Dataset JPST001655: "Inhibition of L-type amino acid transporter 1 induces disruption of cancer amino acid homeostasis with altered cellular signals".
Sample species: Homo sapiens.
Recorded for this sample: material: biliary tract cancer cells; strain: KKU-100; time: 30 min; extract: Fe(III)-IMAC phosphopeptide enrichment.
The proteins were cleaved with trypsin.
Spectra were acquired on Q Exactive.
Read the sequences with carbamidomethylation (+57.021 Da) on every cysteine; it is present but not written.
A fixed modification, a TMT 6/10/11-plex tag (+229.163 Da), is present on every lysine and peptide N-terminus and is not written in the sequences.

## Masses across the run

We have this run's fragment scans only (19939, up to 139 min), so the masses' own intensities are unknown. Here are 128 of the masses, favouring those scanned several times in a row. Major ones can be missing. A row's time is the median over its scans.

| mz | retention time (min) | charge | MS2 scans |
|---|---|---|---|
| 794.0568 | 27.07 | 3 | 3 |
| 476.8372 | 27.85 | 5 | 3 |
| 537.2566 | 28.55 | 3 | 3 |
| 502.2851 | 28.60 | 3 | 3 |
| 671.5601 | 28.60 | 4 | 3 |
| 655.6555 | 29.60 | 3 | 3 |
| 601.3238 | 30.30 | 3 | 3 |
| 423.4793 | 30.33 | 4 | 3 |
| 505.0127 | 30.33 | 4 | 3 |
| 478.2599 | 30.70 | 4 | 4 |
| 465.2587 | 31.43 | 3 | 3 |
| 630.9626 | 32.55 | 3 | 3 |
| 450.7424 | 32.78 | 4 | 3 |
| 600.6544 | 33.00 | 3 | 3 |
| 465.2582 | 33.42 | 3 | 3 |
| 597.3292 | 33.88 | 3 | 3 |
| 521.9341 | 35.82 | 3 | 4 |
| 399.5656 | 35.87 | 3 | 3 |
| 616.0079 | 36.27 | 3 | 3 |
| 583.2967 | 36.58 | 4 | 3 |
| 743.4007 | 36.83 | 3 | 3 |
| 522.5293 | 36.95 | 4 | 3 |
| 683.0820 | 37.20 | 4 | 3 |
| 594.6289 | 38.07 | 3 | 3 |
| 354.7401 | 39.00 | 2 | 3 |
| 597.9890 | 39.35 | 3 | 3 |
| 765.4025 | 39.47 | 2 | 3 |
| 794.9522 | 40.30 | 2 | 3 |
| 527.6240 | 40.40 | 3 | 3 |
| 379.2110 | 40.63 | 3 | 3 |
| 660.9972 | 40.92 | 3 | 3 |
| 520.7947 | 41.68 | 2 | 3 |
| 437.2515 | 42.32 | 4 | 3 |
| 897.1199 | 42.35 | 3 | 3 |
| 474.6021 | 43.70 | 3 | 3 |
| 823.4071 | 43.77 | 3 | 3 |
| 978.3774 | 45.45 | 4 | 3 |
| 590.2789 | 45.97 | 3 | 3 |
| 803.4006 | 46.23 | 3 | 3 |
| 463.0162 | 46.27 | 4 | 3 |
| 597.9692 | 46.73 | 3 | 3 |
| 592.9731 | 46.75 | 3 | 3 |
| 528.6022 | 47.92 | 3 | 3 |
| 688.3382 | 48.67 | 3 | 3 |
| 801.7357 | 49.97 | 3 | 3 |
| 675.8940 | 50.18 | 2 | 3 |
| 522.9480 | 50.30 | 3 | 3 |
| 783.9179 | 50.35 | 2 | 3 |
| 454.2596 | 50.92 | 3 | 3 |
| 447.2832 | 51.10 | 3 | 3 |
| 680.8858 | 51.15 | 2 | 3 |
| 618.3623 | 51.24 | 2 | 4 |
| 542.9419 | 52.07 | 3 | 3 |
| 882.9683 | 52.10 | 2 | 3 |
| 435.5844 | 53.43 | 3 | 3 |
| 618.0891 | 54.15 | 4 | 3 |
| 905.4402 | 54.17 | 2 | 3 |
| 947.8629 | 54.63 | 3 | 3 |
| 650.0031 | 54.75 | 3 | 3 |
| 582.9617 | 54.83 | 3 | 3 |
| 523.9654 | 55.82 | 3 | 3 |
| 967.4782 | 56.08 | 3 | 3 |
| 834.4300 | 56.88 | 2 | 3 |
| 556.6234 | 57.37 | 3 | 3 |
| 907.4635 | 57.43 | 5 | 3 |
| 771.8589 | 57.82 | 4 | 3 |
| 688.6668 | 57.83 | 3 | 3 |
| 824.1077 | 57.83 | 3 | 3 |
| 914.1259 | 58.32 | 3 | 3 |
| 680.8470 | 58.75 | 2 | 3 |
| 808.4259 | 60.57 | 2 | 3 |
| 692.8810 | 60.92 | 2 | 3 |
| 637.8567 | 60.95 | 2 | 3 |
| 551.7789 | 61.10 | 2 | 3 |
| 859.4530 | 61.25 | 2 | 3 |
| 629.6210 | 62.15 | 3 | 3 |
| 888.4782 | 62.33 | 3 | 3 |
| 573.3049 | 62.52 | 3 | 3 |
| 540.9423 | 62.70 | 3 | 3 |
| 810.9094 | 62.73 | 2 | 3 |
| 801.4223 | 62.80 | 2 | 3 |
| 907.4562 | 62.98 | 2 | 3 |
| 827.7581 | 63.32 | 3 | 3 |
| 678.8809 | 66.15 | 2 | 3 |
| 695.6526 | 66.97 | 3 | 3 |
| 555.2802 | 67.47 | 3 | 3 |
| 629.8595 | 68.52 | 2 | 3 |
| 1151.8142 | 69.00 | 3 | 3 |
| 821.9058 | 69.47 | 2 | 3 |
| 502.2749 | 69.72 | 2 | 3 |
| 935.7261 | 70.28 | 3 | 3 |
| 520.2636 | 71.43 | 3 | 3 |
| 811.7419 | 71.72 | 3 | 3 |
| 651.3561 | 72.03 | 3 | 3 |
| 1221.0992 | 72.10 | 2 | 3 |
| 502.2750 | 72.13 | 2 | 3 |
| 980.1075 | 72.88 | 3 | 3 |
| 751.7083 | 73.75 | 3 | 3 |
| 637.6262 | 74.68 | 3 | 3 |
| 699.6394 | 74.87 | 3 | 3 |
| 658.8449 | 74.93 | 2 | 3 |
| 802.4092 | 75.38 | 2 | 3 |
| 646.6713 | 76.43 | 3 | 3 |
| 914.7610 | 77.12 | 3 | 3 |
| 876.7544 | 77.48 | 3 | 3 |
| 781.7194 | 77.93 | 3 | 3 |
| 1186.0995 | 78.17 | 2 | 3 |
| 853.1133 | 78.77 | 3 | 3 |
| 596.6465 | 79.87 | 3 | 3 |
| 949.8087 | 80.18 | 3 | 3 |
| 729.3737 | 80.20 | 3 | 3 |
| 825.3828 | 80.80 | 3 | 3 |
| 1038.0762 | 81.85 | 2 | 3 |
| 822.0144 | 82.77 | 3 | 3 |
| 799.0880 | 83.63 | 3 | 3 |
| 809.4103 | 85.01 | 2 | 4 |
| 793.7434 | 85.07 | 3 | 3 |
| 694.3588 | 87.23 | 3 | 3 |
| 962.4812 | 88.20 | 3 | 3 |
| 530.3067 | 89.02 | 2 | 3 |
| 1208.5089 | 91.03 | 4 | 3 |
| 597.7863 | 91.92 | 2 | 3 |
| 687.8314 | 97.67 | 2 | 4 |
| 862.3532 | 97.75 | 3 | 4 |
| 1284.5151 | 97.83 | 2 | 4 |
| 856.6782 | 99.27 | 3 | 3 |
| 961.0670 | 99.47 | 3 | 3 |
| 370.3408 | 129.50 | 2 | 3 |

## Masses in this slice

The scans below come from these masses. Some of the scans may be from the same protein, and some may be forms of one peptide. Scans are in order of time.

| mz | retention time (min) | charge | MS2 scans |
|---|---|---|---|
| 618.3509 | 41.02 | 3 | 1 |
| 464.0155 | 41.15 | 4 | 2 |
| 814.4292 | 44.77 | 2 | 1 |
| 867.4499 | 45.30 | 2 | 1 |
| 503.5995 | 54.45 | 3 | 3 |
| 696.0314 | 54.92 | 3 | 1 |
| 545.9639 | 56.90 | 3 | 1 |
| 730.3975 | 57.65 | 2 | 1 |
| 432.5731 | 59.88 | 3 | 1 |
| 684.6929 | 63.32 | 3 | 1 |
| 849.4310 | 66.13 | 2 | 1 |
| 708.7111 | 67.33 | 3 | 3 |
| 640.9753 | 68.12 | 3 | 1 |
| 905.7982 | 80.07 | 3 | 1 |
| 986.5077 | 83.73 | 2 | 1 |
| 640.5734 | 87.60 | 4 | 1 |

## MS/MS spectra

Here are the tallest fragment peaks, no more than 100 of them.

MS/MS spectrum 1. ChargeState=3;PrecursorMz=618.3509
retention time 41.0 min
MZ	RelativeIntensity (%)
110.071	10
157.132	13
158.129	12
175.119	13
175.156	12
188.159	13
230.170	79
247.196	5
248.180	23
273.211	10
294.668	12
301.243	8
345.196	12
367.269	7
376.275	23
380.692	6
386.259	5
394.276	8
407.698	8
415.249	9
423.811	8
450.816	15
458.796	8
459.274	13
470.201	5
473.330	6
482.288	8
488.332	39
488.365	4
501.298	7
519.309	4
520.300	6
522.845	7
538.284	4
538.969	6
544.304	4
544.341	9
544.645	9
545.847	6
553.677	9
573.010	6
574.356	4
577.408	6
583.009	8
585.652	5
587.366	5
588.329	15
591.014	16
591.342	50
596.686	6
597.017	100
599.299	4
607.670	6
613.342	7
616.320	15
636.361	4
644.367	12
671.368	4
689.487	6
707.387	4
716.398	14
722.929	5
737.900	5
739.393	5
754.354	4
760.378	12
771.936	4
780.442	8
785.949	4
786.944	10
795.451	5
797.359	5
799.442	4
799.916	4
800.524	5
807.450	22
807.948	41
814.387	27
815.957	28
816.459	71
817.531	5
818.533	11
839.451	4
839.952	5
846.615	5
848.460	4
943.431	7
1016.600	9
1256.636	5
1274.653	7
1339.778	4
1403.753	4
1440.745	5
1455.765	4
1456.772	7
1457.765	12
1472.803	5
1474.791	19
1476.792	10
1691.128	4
Fragment matches:
- y_1, 376.275
- y_2^2, 367.269
- y_3, 846.615
- y_3^2, 423.811
- y_4^2, 488.332
- y_5^2, 545.847
- b_1, 345.196
- b_2, 501.298
- b_3, 616.320
- b_8^2, 739.393
- b_3-17, 599.299
- b_5-64, 814.387
- b_6-64, 943.431
- a_3, 588.329
- prec-64^3, 597.017
- whole tag, 230.170
Possible identities:
#1 DRDM(+15.99)DELKK (confidence 0.90)
From: Sodium/potassium-transporting ATPase subunit alpha-1 (ATP1A1, P05023)

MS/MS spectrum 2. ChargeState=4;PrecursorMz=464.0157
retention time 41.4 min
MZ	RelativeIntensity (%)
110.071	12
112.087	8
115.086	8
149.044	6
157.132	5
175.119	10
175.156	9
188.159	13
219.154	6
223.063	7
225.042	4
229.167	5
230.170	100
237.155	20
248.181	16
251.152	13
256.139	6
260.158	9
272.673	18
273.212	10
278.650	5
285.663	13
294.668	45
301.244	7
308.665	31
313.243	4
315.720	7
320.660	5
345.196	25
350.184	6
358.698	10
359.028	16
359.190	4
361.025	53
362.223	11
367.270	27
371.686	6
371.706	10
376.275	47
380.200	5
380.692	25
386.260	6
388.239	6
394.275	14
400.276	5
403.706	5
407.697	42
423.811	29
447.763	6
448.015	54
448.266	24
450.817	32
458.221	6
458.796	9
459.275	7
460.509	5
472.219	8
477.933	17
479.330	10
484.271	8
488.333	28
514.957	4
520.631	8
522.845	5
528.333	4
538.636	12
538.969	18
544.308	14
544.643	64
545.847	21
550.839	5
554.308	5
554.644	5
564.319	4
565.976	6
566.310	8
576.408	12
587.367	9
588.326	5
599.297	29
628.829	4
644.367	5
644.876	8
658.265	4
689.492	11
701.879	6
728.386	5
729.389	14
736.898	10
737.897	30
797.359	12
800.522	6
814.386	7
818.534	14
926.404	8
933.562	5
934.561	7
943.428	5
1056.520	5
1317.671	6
Same neutral mass as scan 1, at another charge and at about the same time. The peaks in common include scan 1's b_1, y_1, y_2^2, y_3^2, y_4^2 and y_5^2.
Fragment matches:
- y_1, 376.275
- y_2^2, 367.270
- y_3^2, 423.811
- y_4^2, 488.333
- y_5^2, 545.847
- b_1, 345.196
- b_2^2, 251.152
- b_3^2, 308.665
- y_4-18^2, 479.330
- b_2-17, 484.271
- b_3-17, 599.297
- b_5-64, 814.386
- b_6-64, 943.428
- b_7-64, 1056.520
- a_3, 588.326
- prec-64^4, 448.015
- immonium R-17, 112.087
- whole tag, 230.170
- prec-64^4+i, 448.266
Possible identities:
#1 DRDM(+15.99)DELKK (confidence 0.99)
From: Sodium/potassium-transporting ATPase subunit alpha-1 (ATP1A1, P05023)

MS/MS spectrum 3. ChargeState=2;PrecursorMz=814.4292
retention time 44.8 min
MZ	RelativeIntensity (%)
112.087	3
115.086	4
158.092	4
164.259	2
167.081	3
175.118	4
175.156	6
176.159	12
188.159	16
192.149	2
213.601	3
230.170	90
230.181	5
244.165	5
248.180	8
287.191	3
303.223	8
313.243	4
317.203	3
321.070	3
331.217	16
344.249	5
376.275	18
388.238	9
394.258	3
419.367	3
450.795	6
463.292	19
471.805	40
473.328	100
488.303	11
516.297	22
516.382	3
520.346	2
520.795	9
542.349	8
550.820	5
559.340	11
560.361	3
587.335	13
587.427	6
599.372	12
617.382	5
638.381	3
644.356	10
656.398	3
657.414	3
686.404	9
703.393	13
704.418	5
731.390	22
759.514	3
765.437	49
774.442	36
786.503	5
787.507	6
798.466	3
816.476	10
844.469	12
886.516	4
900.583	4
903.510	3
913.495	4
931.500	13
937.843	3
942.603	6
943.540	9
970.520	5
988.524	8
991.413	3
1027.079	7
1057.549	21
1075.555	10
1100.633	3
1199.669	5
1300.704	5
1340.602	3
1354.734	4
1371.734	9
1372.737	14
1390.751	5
Fragment matches:
- y_1, 376.275
- y_2, 473.328
- b_1, 331.217
- b_2, 388.238
- b_3, 516.297
- b_4, 587.335
- b_5, 644.356
- b_6, 731.390
- b_7, 844.469
- b_8, 931.500
- b_9, 988.524
- y_3-98, 542.349
- y_4-98, 599.372
- y_5-98, 686.404
- y_7-98, 886.516
- y_8-98, 943.540
- b_8-18, 913.495
- b_9-18, 970.520
- b_10-98, 1057.549
- a_1, 303.223
- a_3, 488.303
- a_4, 559.340
- a_6, 703.393
- a_7, 816.476
- a_8, 903.510
- prec-98^2, 765.437
- whole tag, 230.170
Possible identities:
#1 TGQAGSLSGS(+79.97)PK (confidence 0.98)
From: MYND-type zinc finger-containing chromatin reader ZMYND8 (ZMYND8, Q9ULU4)

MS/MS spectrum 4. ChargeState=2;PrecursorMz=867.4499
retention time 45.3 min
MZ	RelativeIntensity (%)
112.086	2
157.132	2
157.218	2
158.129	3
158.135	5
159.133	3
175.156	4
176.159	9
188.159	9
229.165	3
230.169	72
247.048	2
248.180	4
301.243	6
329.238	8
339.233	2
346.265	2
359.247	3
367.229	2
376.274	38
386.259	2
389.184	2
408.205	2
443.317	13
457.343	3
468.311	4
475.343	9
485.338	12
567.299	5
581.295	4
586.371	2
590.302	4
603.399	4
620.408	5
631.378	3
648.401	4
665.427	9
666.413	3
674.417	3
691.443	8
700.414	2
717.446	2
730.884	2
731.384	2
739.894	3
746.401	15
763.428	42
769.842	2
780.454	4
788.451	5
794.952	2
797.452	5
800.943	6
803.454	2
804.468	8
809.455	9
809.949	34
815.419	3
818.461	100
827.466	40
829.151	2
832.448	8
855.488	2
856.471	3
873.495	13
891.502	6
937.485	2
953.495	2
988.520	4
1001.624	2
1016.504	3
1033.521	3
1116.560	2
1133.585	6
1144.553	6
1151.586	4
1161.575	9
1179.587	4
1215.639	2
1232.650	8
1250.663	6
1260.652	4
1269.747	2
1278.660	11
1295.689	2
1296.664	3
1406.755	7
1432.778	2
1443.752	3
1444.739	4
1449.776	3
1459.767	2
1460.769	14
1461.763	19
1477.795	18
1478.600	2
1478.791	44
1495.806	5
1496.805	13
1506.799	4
Fragment matches:
- y_1, 376.274
- y_2, 475.343
- y_3, 603.399
- y_4, 717.446
- y_5, 804.468
- b_1, 329.238
- b_2, 485.338
- b_3, 648.401
- b_4, 763.428
- y_1-17, 359.247
- y_3-17, 586.371
- y_4-17, 700.414
- y_6-98, 873.495
- y_7-98, 988.520
- y_8-98, 1151.586
- b_2-17, 468.311
- b_3-17, 631.378
- b_4-17, 746.401
- b_5-98, 832.448
- b_7-98, 1033.521
- b_8-98, 1161.575
- b_8-98^2, 581.295
- b_9-98, 1260.652
- a_1, 301.243
- a_2, 457.343
- a_3, 620.408
- prec-98^2, 818.461
- immonium R-17, 112.086
- whole tag, 230.169
Possible identities:
#1 VRYDS(+79.97)SNQVK (confidence 0.95)
From: Methyl-CpG-binding domain protein 3 (MBD3, O95983)

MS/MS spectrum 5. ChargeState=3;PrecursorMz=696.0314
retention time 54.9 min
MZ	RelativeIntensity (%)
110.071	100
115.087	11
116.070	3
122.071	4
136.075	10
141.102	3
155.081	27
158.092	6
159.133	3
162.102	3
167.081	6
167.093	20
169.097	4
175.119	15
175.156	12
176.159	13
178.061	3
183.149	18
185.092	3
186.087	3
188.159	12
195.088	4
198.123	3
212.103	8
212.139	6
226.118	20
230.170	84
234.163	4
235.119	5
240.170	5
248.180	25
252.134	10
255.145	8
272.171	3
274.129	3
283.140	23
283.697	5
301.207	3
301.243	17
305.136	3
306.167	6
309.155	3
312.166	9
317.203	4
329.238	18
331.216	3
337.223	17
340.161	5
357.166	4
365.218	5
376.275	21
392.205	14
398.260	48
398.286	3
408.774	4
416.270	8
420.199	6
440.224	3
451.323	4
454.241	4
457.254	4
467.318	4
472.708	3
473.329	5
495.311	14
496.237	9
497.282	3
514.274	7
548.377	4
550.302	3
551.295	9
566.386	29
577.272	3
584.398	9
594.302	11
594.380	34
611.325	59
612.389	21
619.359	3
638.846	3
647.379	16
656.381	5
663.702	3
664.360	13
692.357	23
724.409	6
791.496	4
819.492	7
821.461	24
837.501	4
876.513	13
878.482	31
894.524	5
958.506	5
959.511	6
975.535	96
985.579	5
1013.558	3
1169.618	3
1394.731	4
Fragment matches:
- y_1, 175.119
- y_2, 272.171
- y_5, 457.254
- y_6, 514.274
- y_7, 611.325
- y_7^2, 306.167
- y_8, 724.409
- y_9, 821.461
- y_10, 878.482
- y_11, 975.535
- y_13, 1169.618
- y_15, 1394.731
- b_1, 329.238
- b_2, 496.237
- b_4, 692.357
- y_1-17, 158.092
- y_2-17, 255.145
- y_3-17, 312.166
- y_5-17, 440.224
- y_7-17, 594.302
- y_11-17, 958.506
- b_2-98, 398.260
- b_3-98, 495.311
- b_4-98, 594.380
- b_6-98, 819.492
- b_7-98, 876.513
- a_1, 301.243
- a_4, 664.360
- internal PG, 155.081
- internal GH-28, 167.093
- internal QG, 186.087
- internal GH, 195.088
- internal PQ-28, 198.123
- internal PGG, 212.103
- internal PQ, 226.118
- internal HP, 235.119
- internal PGP, 252.134
- internal PQG, 283.140
- internal PGGAG, 340.161
- internal PGPL, 365.218
- internal PQGH, 420.199
- immonium H, 110.071
- whole tag, 230.170
- y_11-17+i, 959.511
Possible identities:
#1 VS(+79.97)PVPQGHPGPLPGGAGPR (confidence 0.99)
From: Isoform 4 of PDZ and LIM domain protein 7 (PDLIM7, Q9NR12-4)

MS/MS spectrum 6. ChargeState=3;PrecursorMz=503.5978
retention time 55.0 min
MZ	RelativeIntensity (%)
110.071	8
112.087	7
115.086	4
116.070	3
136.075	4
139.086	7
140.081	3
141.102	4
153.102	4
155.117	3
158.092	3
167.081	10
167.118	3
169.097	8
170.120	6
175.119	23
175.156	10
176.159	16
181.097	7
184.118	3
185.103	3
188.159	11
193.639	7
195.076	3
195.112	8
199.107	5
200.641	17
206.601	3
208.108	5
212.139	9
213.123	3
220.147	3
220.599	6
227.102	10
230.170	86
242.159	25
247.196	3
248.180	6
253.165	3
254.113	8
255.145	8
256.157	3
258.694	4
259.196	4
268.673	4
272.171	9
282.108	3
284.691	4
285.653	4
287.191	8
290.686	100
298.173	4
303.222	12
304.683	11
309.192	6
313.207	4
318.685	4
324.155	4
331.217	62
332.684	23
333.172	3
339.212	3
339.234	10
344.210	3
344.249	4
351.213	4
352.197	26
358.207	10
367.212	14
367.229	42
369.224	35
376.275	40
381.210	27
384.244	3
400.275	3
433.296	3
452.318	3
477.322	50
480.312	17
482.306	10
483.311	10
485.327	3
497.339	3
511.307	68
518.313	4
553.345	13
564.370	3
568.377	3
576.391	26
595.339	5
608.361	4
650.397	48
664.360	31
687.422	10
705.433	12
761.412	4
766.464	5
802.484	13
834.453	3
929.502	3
Fragment matches:
- y_1, 175.119
- y_2, 272.171
- y_3, 369.224
- y_4, 482.306
- y_5, 553.345
- y_6, 650.397
- b_1, 367.229
- b_1^2, 184.118
- b_2, 480.312
- b_3, 595.339
- b_3^2, 298.173
- y_1-17, 158.092
- y_2-17, 255.145
- y_3-18, 351.213
- y_3-17, 352.197
- b_4-98, 664.360
- b_4-98^2, 332.684
- b_5-98, 761.412
- b_5-98^2, 381.210
- b_7-98, 929.502
- a_1, 339.234
- a_2, 452.318
- immonium H, 110.071
- immonium R-17, 112.087
- whole tag, 230.170
Possible identities:
#1 HLDS(+79.97)PPAIPPR (confidence 0.99)
From: Son of sevenless homolog 1 (SOS1, Q07889)

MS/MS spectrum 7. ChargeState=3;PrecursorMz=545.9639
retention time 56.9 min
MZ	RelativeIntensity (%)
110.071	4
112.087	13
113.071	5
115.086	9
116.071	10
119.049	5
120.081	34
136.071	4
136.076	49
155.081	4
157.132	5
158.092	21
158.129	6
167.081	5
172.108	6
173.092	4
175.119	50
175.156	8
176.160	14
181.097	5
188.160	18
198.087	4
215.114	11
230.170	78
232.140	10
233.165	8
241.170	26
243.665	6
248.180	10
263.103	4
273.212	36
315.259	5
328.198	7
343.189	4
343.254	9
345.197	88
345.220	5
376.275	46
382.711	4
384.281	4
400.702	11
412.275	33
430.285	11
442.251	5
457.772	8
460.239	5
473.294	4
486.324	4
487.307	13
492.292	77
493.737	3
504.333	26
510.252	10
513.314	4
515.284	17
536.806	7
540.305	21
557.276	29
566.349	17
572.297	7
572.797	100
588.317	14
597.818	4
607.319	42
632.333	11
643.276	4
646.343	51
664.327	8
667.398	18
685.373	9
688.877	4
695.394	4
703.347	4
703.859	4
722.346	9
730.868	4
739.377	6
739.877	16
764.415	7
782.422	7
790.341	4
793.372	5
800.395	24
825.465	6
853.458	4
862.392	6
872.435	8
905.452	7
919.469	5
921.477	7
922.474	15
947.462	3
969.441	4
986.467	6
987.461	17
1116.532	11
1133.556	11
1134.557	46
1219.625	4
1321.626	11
Fragment matches:
- y_1, 175.119
- y_2, 232.140
- y_3, 345.220
- y_4, 492.292
- y_5, 607.319
- y_6, 722.346
- y_7^2, 540.305
- y_8^2, 597.818
- b_1, 345.197
- b_2, 442.251
- b_3, 557.276
- b_4^2, 457.772
- b_5^2, 515.284
- b_6^2, 572.797
- y_1-17, 158.092
- y_2-17, 215.114
- y_3-17, 328.198
- internal DKD, 588.317
- internal PDKD, 685.373
- internal DKDD, 703.347
- internal PDKDD, 800.395
- internal PDKDDF, 947.462
- immonium R-17, 112.087
- immonium F, 120.081
- whole tag, 230.170
Possible identities:
#1 DPDKDDFLGR (confidence 0.99)
From: Extended synaptotagmin-1 (ESYT1, Q9BSJ8)

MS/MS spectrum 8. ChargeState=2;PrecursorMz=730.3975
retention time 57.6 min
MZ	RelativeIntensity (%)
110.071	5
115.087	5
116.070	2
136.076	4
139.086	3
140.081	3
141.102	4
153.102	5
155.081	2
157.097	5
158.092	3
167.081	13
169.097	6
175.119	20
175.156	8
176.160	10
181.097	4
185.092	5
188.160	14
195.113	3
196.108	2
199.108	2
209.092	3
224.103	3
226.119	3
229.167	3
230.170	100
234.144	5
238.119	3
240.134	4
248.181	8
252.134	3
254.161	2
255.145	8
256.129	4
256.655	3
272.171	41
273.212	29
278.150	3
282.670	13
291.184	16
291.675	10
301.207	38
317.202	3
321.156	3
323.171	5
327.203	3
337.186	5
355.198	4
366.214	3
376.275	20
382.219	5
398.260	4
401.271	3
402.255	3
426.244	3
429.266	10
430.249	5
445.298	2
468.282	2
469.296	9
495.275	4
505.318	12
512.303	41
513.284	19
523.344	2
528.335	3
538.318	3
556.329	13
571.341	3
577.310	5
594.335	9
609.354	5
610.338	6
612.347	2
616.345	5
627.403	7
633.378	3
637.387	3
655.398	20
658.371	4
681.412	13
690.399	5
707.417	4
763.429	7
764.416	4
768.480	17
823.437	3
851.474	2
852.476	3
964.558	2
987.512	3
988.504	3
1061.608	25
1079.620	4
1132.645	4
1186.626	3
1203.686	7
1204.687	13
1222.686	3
Fragment matches:
- y_1, 175.119
- y_2, 272.171
- b_1, 301.207
- b_2, 398.260
- b_3, 469.296
- b_4, 556.329
- b_5, 655.398
- b_6, 768.480
- y_1-17, 158.092
- y_2-18, 254.161
- y_2-17, 255.145
- y_4-98, 426.244
- y_6-98, 594.335
- y_7-98, 707.417
- y_10-98, 964.558
- y_11-98, 1061.608
- b_4-18, 538.318
- b_5-18, 637.387
- a_1, 273.212
- a_4, 528.335
- a_5, 627.403
- prec-98^2, 681.412
- internal PAS-18, 238.119
- internal PAA, 240.134
- internal PAS, 256.129
- internal PASV, 355.198
- internal PASVL, 468.282
- whole tag, 230.170
Possible identities:
#1 APASVLPAAT(+79.97)PR (confidence 0.99)
From: cAMP-dependent protein kinase type II-alpha regulatory subunit (PRKAR2A, P13861)

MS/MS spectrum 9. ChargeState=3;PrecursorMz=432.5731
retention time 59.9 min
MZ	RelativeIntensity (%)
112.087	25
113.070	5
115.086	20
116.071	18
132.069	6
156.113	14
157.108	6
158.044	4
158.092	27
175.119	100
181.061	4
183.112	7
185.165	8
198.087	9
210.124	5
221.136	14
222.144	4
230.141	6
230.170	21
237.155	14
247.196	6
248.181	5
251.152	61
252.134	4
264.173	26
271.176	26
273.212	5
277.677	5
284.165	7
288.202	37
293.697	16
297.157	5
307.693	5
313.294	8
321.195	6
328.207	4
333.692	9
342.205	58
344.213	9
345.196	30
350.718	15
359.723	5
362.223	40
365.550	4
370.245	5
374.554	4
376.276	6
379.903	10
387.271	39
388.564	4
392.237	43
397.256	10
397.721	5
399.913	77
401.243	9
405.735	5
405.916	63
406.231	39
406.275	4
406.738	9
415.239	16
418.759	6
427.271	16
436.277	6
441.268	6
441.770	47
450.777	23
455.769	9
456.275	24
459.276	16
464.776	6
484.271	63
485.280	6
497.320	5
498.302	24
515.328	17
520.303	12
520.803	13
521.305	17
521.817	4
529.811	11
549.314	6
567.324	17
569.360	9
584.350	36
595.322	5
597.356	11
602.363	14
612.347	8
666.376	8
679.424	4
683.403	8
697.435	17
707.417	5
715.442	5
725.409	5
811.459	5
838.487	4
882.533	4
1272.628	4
Fragment matches:
- y_1, 175.119
- y_2, 288.202
- y_3, 387.271
- y_4, 515.328
- b_1, 345.196
- b_2^2, 251.152
- b_3^2, 307.693
- y_1-18, 157.108
- y_1-17, 158.092
- y_2-17, 271.176
- y_3-17, 370.245
- y_4-18, 497.320
- y_4-17, 498.302
- y_5-98, 584.350
- y_6-98, 697.435
- y_7-98^2, 427.271
- b_2-17, 484.271
- b_3-17, 597.356
- b_4-98, 683.403
- b_4-98^2, 342.205
- b_5-98, 811.459
- b_5-98^2, 406.231
- b_6-98^2, 455.769
- prec-98^3, 399.913
- immonium R-17, 112.087
- whole tag, 230.170
Possible identities:
#1 DRLS(+79.97)QVLR (confidence 0.99)
From: Endoplasmic reticulum transmembrane helix translocase (ATP13A1, Q9HD20)

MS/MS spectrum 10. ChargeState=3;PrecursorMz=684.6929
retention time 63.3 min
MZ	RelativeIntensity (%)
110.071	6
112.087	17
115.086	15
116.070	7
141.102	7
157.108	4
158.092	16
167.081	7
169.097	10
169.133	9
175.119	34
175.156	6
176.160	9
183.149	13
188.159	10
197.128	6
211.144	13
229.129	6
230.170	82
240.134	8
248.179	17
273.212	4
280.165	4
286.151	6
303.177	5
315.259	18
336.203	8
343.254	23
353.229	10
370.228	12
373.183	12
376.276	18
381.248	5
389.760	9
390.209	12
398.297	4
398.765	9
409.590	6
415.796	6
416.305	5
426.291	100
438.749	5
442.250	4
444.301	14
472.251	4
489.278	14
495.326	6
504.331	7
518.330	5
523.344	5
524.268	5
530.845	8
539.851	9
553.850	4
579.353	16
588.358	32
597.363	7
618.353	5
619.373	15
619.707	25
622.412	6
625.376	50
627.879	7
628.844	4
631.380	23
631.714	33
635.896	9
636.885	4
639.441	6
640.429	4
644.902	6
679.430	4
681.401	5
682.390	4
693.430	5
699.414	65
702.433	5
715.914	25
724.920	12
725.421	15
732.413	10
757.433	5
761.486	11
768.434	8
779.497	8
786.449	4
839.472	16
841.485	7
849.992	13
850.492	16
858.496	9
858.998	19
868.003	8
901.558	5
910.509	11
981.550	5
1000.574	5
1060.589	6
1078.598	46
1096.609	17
Fragment matches:
- y_1, 175.119
- y_3, 303.177
- y_4, 390.209
- y_5, 489.278
- y_7, 699.414
- b_1, 343.254
- b_2, 524.268
- b_5^2, 438.749
- y_1-18, 157.108
- y_1-17, 158.092
- y_2-17, 229.129
- y_3-17, 286.151
- y_4-17, 373.183
- y_5-17, 472.251
- y_7-18, 681.401
- y_7-17, 682.390
- y_8-98, 768.434
- y_9-98, 839.472
- y_10-98, 910.509
- y_11-98, 981.550
- y_12-98, 1078.598
- y_15-98^2, 715.914
- b_2-98, 426.291
- b_3-98, 523.344
- b_4-98, 622.412
- b_5-98^2, 389.760
- a_1, 315.259
- internal PAA, 240.134
- internal PVR, 353.229
- immonium R-17, 112.087
- whole tag, 230.170
Possible identities:
#1 LT(+79.97)PVRPAAAS(+79.97)PIVSGAR (confidence 0.99)
From: Lysine-specific demethylase 2A (KDM2A, Q9Y2K7)

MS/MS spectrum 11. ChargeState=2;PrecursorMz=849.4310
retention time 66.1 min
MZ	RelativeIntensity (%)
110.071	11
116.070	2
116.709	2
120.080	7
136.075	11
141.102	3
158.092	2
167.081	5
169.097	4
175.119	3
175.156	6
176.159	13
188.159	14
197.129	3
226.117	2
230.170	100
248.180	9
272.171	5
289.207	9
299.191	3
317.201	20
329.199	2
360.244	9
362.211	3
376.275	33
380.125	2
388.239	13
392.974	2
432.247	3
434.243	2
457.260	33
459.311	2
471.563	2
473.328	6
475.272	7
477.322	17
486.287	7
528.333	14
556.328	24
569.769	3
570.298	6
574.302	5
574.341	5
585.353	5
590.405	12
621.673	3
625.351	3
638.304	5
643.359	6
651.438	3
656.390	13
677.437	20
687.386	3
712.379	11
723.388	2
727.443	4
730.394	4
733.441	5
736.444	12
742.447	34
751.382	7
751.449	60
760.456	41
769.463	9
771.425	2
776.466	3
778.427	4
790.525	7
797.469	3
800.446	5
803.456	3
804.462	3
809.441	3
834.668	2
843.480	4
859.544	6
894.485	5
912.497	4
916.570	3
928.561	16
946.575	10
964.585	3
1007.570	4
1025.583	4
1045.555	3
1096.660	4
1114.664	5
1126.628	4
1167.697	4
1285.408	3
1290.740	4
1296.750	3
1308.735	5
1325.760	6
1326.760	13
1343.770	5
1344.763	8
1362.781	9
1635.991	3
Fragment matches:
- y_1, 376.275
- y_2, 477.322
- y_3, 590.405
- y_4, 677.437
- y_5, 790.525
- b_1, 317.201
- b_2, 388.239
- b_3, 475.272
- b_4, 574.341
- y_2-18, 459.311
- y_6-98, 859.544
- b_3-18, 457.260
- b_4-18, 556.328
- b_5-98, 643.359
- a_1, 289.207
- a_2, 360.244
- prec-98^2, 800.446
- whole tag, 230.170
Possible identities:
#1 SASVS(+79.97)S(+79.97)ISLTK (confidence 0.70)
#2 SAS(+79.97)VSS(+79.97)ISLTK (confidence 0.25)
From: Son of sevenless homolog 1 (SOS1, Q07889)

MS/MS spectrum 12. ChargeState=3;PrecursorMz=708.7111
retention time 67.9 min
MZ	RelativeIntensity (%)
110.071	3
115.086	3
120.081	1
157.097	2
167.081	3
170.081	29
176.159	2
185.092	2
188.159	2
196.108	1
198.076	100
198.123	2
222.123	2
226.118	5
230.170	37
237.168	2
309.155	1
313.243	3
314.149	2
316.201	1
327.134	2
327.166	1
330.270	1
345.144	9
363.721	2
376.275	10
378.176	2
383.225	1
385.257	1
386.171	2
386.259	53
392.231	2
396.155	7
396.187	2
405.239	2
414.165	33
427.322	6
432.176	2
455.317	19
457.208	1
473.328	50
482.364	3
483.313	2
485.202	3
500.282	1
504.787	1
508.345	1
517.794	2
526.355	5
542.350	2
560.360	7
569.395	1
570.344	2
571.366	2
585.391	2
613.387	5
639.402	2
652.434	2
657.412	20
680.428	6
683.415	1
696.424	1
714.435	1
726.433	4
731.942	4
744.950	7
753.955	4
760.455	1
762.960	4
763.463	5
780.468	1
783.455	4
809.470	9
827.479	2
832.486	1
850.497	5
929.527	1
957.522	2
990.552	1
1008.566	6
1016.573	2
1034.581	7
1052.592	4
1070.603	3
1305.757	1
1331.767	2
Fragment matches: no ion series assigned
Possible identities: no confident match

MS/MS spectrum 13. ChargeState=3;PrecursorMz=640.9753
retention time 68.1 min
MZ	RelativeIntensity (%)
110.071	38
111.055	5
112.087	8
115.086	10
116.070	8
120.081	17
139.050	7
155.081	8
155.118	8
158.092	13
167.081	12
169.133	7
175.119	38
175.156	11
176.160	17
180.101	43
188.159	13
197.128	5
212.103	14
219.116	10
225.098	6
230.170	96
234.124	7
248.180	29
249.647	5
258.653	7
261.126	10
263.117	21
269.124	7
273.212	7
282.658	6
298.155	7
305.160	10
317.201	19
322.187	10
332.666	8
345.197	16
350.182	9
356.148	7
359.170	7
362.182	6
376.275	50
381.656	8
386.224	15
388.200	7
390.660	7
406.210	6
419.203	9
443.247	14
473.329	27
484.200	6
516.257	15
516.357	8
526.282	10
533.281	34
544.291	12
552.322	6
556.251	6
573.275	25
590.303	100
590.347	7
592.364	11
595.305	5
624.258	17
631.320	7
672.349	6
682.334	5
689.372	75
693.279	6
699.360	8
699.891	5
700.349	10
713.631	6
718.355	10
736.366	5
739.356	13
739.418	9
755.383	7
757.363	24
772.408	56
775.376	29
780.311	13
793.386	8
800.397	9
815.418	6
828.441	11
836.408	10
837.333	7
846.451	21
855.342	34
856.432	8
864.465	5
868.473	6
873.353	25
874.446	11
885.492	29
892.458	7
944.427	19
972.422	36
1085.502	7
Fragment matches:
- y_1, 175.119
- y_2, 322.187
- y_4, 533.281
- y_5, 590.303
- y_6, 689.372
- y_7, 836.408
- b_1, 317.201
- b_2, 484.200
- b_7, 873.353
- b_8, 972.422
- b_9, 1085.502
- y_1-17, 158.092
- y_2-17, 305.160
- y_3-17, 419.203
- y_4-17, 516.257
- y_5-17, 573.275
- y_6-17, 672.349
- y_7-64, 772.408
- y_8-64, 885.492
- y_13-17^2, 682.334
- b_2-98, 386.224
- b_3-98, 443.247
- b_4-98, 544.291
- b_4-18, 624.258
- b_5-98, 631.320
- b_6-98, 718.355
- b_7-98, 775.376
- b_7-18, 855.342
- b_8-98, 874.446
- a_8, 944.427
- internal GP, 155.081
- internal PN, 212.103
- internal LM(+15.99), 261.126
- internal GPN, 269.124
- internal PNF, 359.170
- immonium R-17, 112.087
- immonium F, 120.081
- whole tag, 230.170
Possible identities:
#1 SS(+79.97)GTSSGVLM(+15.99)VGPNFR (confidence 0.95)
From: Casein kinase I isoform gamma-2 (CSNK1G2, P78368)

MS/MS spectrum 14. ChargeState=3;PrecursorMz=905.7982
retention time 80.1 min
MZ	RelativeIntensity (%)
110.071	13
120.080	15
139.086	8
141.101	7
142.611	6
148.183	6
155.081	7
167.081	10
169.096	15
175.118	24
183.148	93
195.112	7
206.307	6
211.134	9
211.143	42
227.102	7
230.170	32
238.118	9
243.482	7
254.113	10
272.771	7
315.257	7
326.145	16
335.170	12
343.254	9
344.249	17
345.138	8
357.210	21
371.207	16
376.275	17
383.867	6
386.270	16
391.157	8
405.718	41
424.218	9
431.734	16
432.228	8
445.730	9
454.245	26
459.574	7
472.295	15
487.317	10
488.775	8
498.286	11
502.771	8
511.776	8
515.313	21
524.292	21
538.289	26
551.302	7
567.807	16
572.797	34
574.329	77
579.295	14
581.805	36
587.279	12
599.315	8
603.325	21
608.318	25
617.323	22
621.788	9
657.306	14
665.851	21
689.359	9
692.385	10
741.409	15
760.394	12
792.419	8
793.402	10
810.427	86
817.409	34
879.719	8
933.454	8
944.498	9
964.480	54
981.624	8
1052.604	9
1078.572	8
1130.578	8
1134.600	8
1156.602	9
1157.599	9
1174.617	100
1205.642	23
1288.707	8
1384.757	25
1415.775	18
Fragment matches:
- y_1, 175.118
- y_5, 574.329
- y_6, 689.359
- y_7, 760.394
- y_8, 817.409
- y_9, 964.480
- y_11, 1174.617
- y_13, 1384.757
- b_1, 386.270
- b_2, 515.313
- b_4, 741.409
- b_4^2, 371.207
- b_8^2, 587.279
- y_11-18, 1156.602
- y_11-17, 1157.599
- y_11-17^2, 579.295
- b_2-17, 498.286
- b_5-98, 810.427
- b_5-98^2, 405.718
- b_6-98^2, 454.245
- b_7-98^2, 502.771
- b_8-98^2, 538.289
- b_9-98^2, 581.805
- b_9-18^2, 621.788
- b_10-98^2, 617.323
- b_10-18^2, 657.306
- b_11-98^2, 665.851
- a_2, 487.317
- internal PA-28, 141.101
- internal PA, 169.096
- internal PI-28, 183.148
- internal PP, 195.112
- internal PI, 211.143
- internal EP, 227.102
- internal GADT, 345.138
- internal FGAD, 391.157
- internal PPASA, 424.218
- immonium F, 120.080
- whole tag, 230.170
Possible identities:
#1 REPES(+79.97)PPASAPIPLFGADTIGQR (confidence 0.99)
From: Tetratricopeptide repeat protein 28 (TTC28, Q96AY4)

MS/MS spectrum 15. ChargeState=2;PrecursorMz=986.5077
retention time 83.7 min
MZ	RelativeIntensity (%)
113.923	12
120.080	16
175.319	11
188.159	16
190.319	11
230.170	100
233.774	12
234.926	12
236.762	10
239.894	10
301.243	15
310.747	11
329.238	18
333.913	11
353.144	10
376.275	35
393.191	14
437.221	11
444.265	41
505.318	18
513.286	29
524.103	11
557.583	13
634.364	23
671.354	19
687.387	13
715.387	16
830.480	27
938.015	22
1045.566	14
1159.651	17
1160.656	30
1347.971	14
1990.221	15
Fragment matches: no ion series assigned
Possible identities: not identified

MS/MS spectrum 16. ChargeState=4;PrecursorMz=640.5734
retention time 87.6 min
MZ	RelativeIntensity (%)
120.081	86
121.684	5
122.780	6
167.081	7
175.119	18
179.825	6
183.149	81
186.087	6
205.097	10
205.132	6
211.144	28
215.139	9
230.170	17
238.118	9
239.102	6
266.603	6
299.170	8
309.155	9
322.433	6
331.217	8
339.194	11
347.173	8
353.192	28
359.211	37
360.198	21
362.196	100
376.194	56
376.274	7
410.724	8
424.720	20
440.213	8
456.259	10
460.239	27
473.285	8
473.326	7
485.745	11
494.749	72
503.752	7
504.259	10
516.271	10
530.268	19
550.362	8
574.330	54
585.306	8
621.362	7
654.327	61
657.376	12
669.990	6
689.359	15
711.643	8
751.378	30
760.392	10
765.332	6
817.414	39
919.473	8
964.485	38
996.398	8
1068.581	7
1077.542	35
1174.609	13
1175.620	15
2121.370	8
Against scan 14, the neutral mass is about 156.11 Da lighter. The peaks in common include that scan's y_1, y_5, y_6, y_7, y_8, y_9 and y_11. Shifted by that mass: scan 14's b_2 to 359.211 (b_1 here), b_4 to 585.306 (b_3 here).
Fragment matches:
- y_1, 175.119
- y_3, 360.198
- y_4, 473.285
- y_5, 574.330
- y_6, 689.359
- y_7, 760.392
- y_8, 817.414
- y_9, 964.485
- y_11, 1174.609
- b_1, 359.211
- b_2, 456.259
- b_3, 585.306
- b_4-98, 654.327
- b_5-98, 751.378
- b_7-98, 919.473
- b_9-98, 1077.542
- a_1, 331.217
- internal PI-28, 183.149
- internal GQ, 186.087
- internal FG, 205.097
- internal PI, 211.144
- internal TI, 215.139
- internal IGQ, 299.170
- immonium F, 120.081
- whole tag, 230.170
- y_11+i, 1175.620
Possible identities:
#1 EPES(+79.97)PPASAPIPLFGADTIGQR (confidence 0.99)
From: Tetratricopeptide repeat protein 28 (TTC28, Q96AY4)

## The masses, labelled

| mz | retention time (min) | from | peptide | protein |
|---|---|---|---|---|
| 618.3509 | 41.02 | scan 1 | DRDM(+15.99)DELKK | ATP1A1 |
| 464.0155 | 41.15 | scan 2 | DRDM(+15.99)DELKK | ATP1A1 |
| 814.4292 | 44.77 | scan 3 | TGQAGSLSGS(+79.97)PK | ZMYND8 |
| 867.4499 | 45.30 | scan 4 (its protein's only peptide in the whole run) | VRYDS(+79.97)SNQVK | MBD3 (rests on one peptide) |
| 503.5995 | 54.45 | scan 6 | HLDS(+79.97)PPAIPPR | SOS1 |
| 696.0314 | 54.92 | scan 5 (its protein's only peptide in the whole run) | VS(+79.97)PVPQGHPGPLPGGAGPR | PDLIM7 (rests on one peptide) |
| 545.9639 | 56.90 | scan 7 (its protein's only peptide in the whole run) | DPDKDDFLGR | ESYT1 (rests on one peptide) |
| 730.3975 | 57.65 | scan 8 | APASVLPAAT(+79.97)PR | PRKAR2A |
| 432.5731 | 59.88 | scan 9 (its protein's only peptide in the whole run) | DRLS(+79.97)QVLR | ATP13A1 (rests on one peptide) |
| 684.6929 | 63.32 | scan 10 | LT(+79.97)PVRPAAAS(+79.97)PIVSGAR | KDM2A |
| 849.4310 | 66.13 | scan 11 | SASVS(+79.97)S(+79.97)ISLTK (site uncertain) | SOS1 |
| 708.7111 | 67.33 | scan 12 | no label | - |
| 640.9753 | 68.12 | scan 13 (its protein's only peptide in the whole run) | SS(+79.97)GTSSGVLM(+15.99)VGPNFR | CSNK1G2 (rests on one peptide) |
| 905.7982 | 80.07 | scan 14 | REPES(+79.97)PPASAPIPLFGADTIGQR | TTC28 |
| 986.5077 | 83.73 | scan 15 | no label | - |
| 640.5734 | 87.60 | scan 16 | EPES(+79.97)PPASAPIPLFGADTIGQR | TTC28 |

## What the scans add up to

- Scans 6 and 11: 2 peptides of Son of sevenless homolog 1 (SOS1, Q07889). These scans cover residues 1132-1142 and 1175-1185 of its 1333 residues.
- Scans 14 and 16: 2 peptides of Tetratricopeptide repeat protein 28 (TTC28, Q96AY4). These scans cover residues 24-46 of its 2481 residues.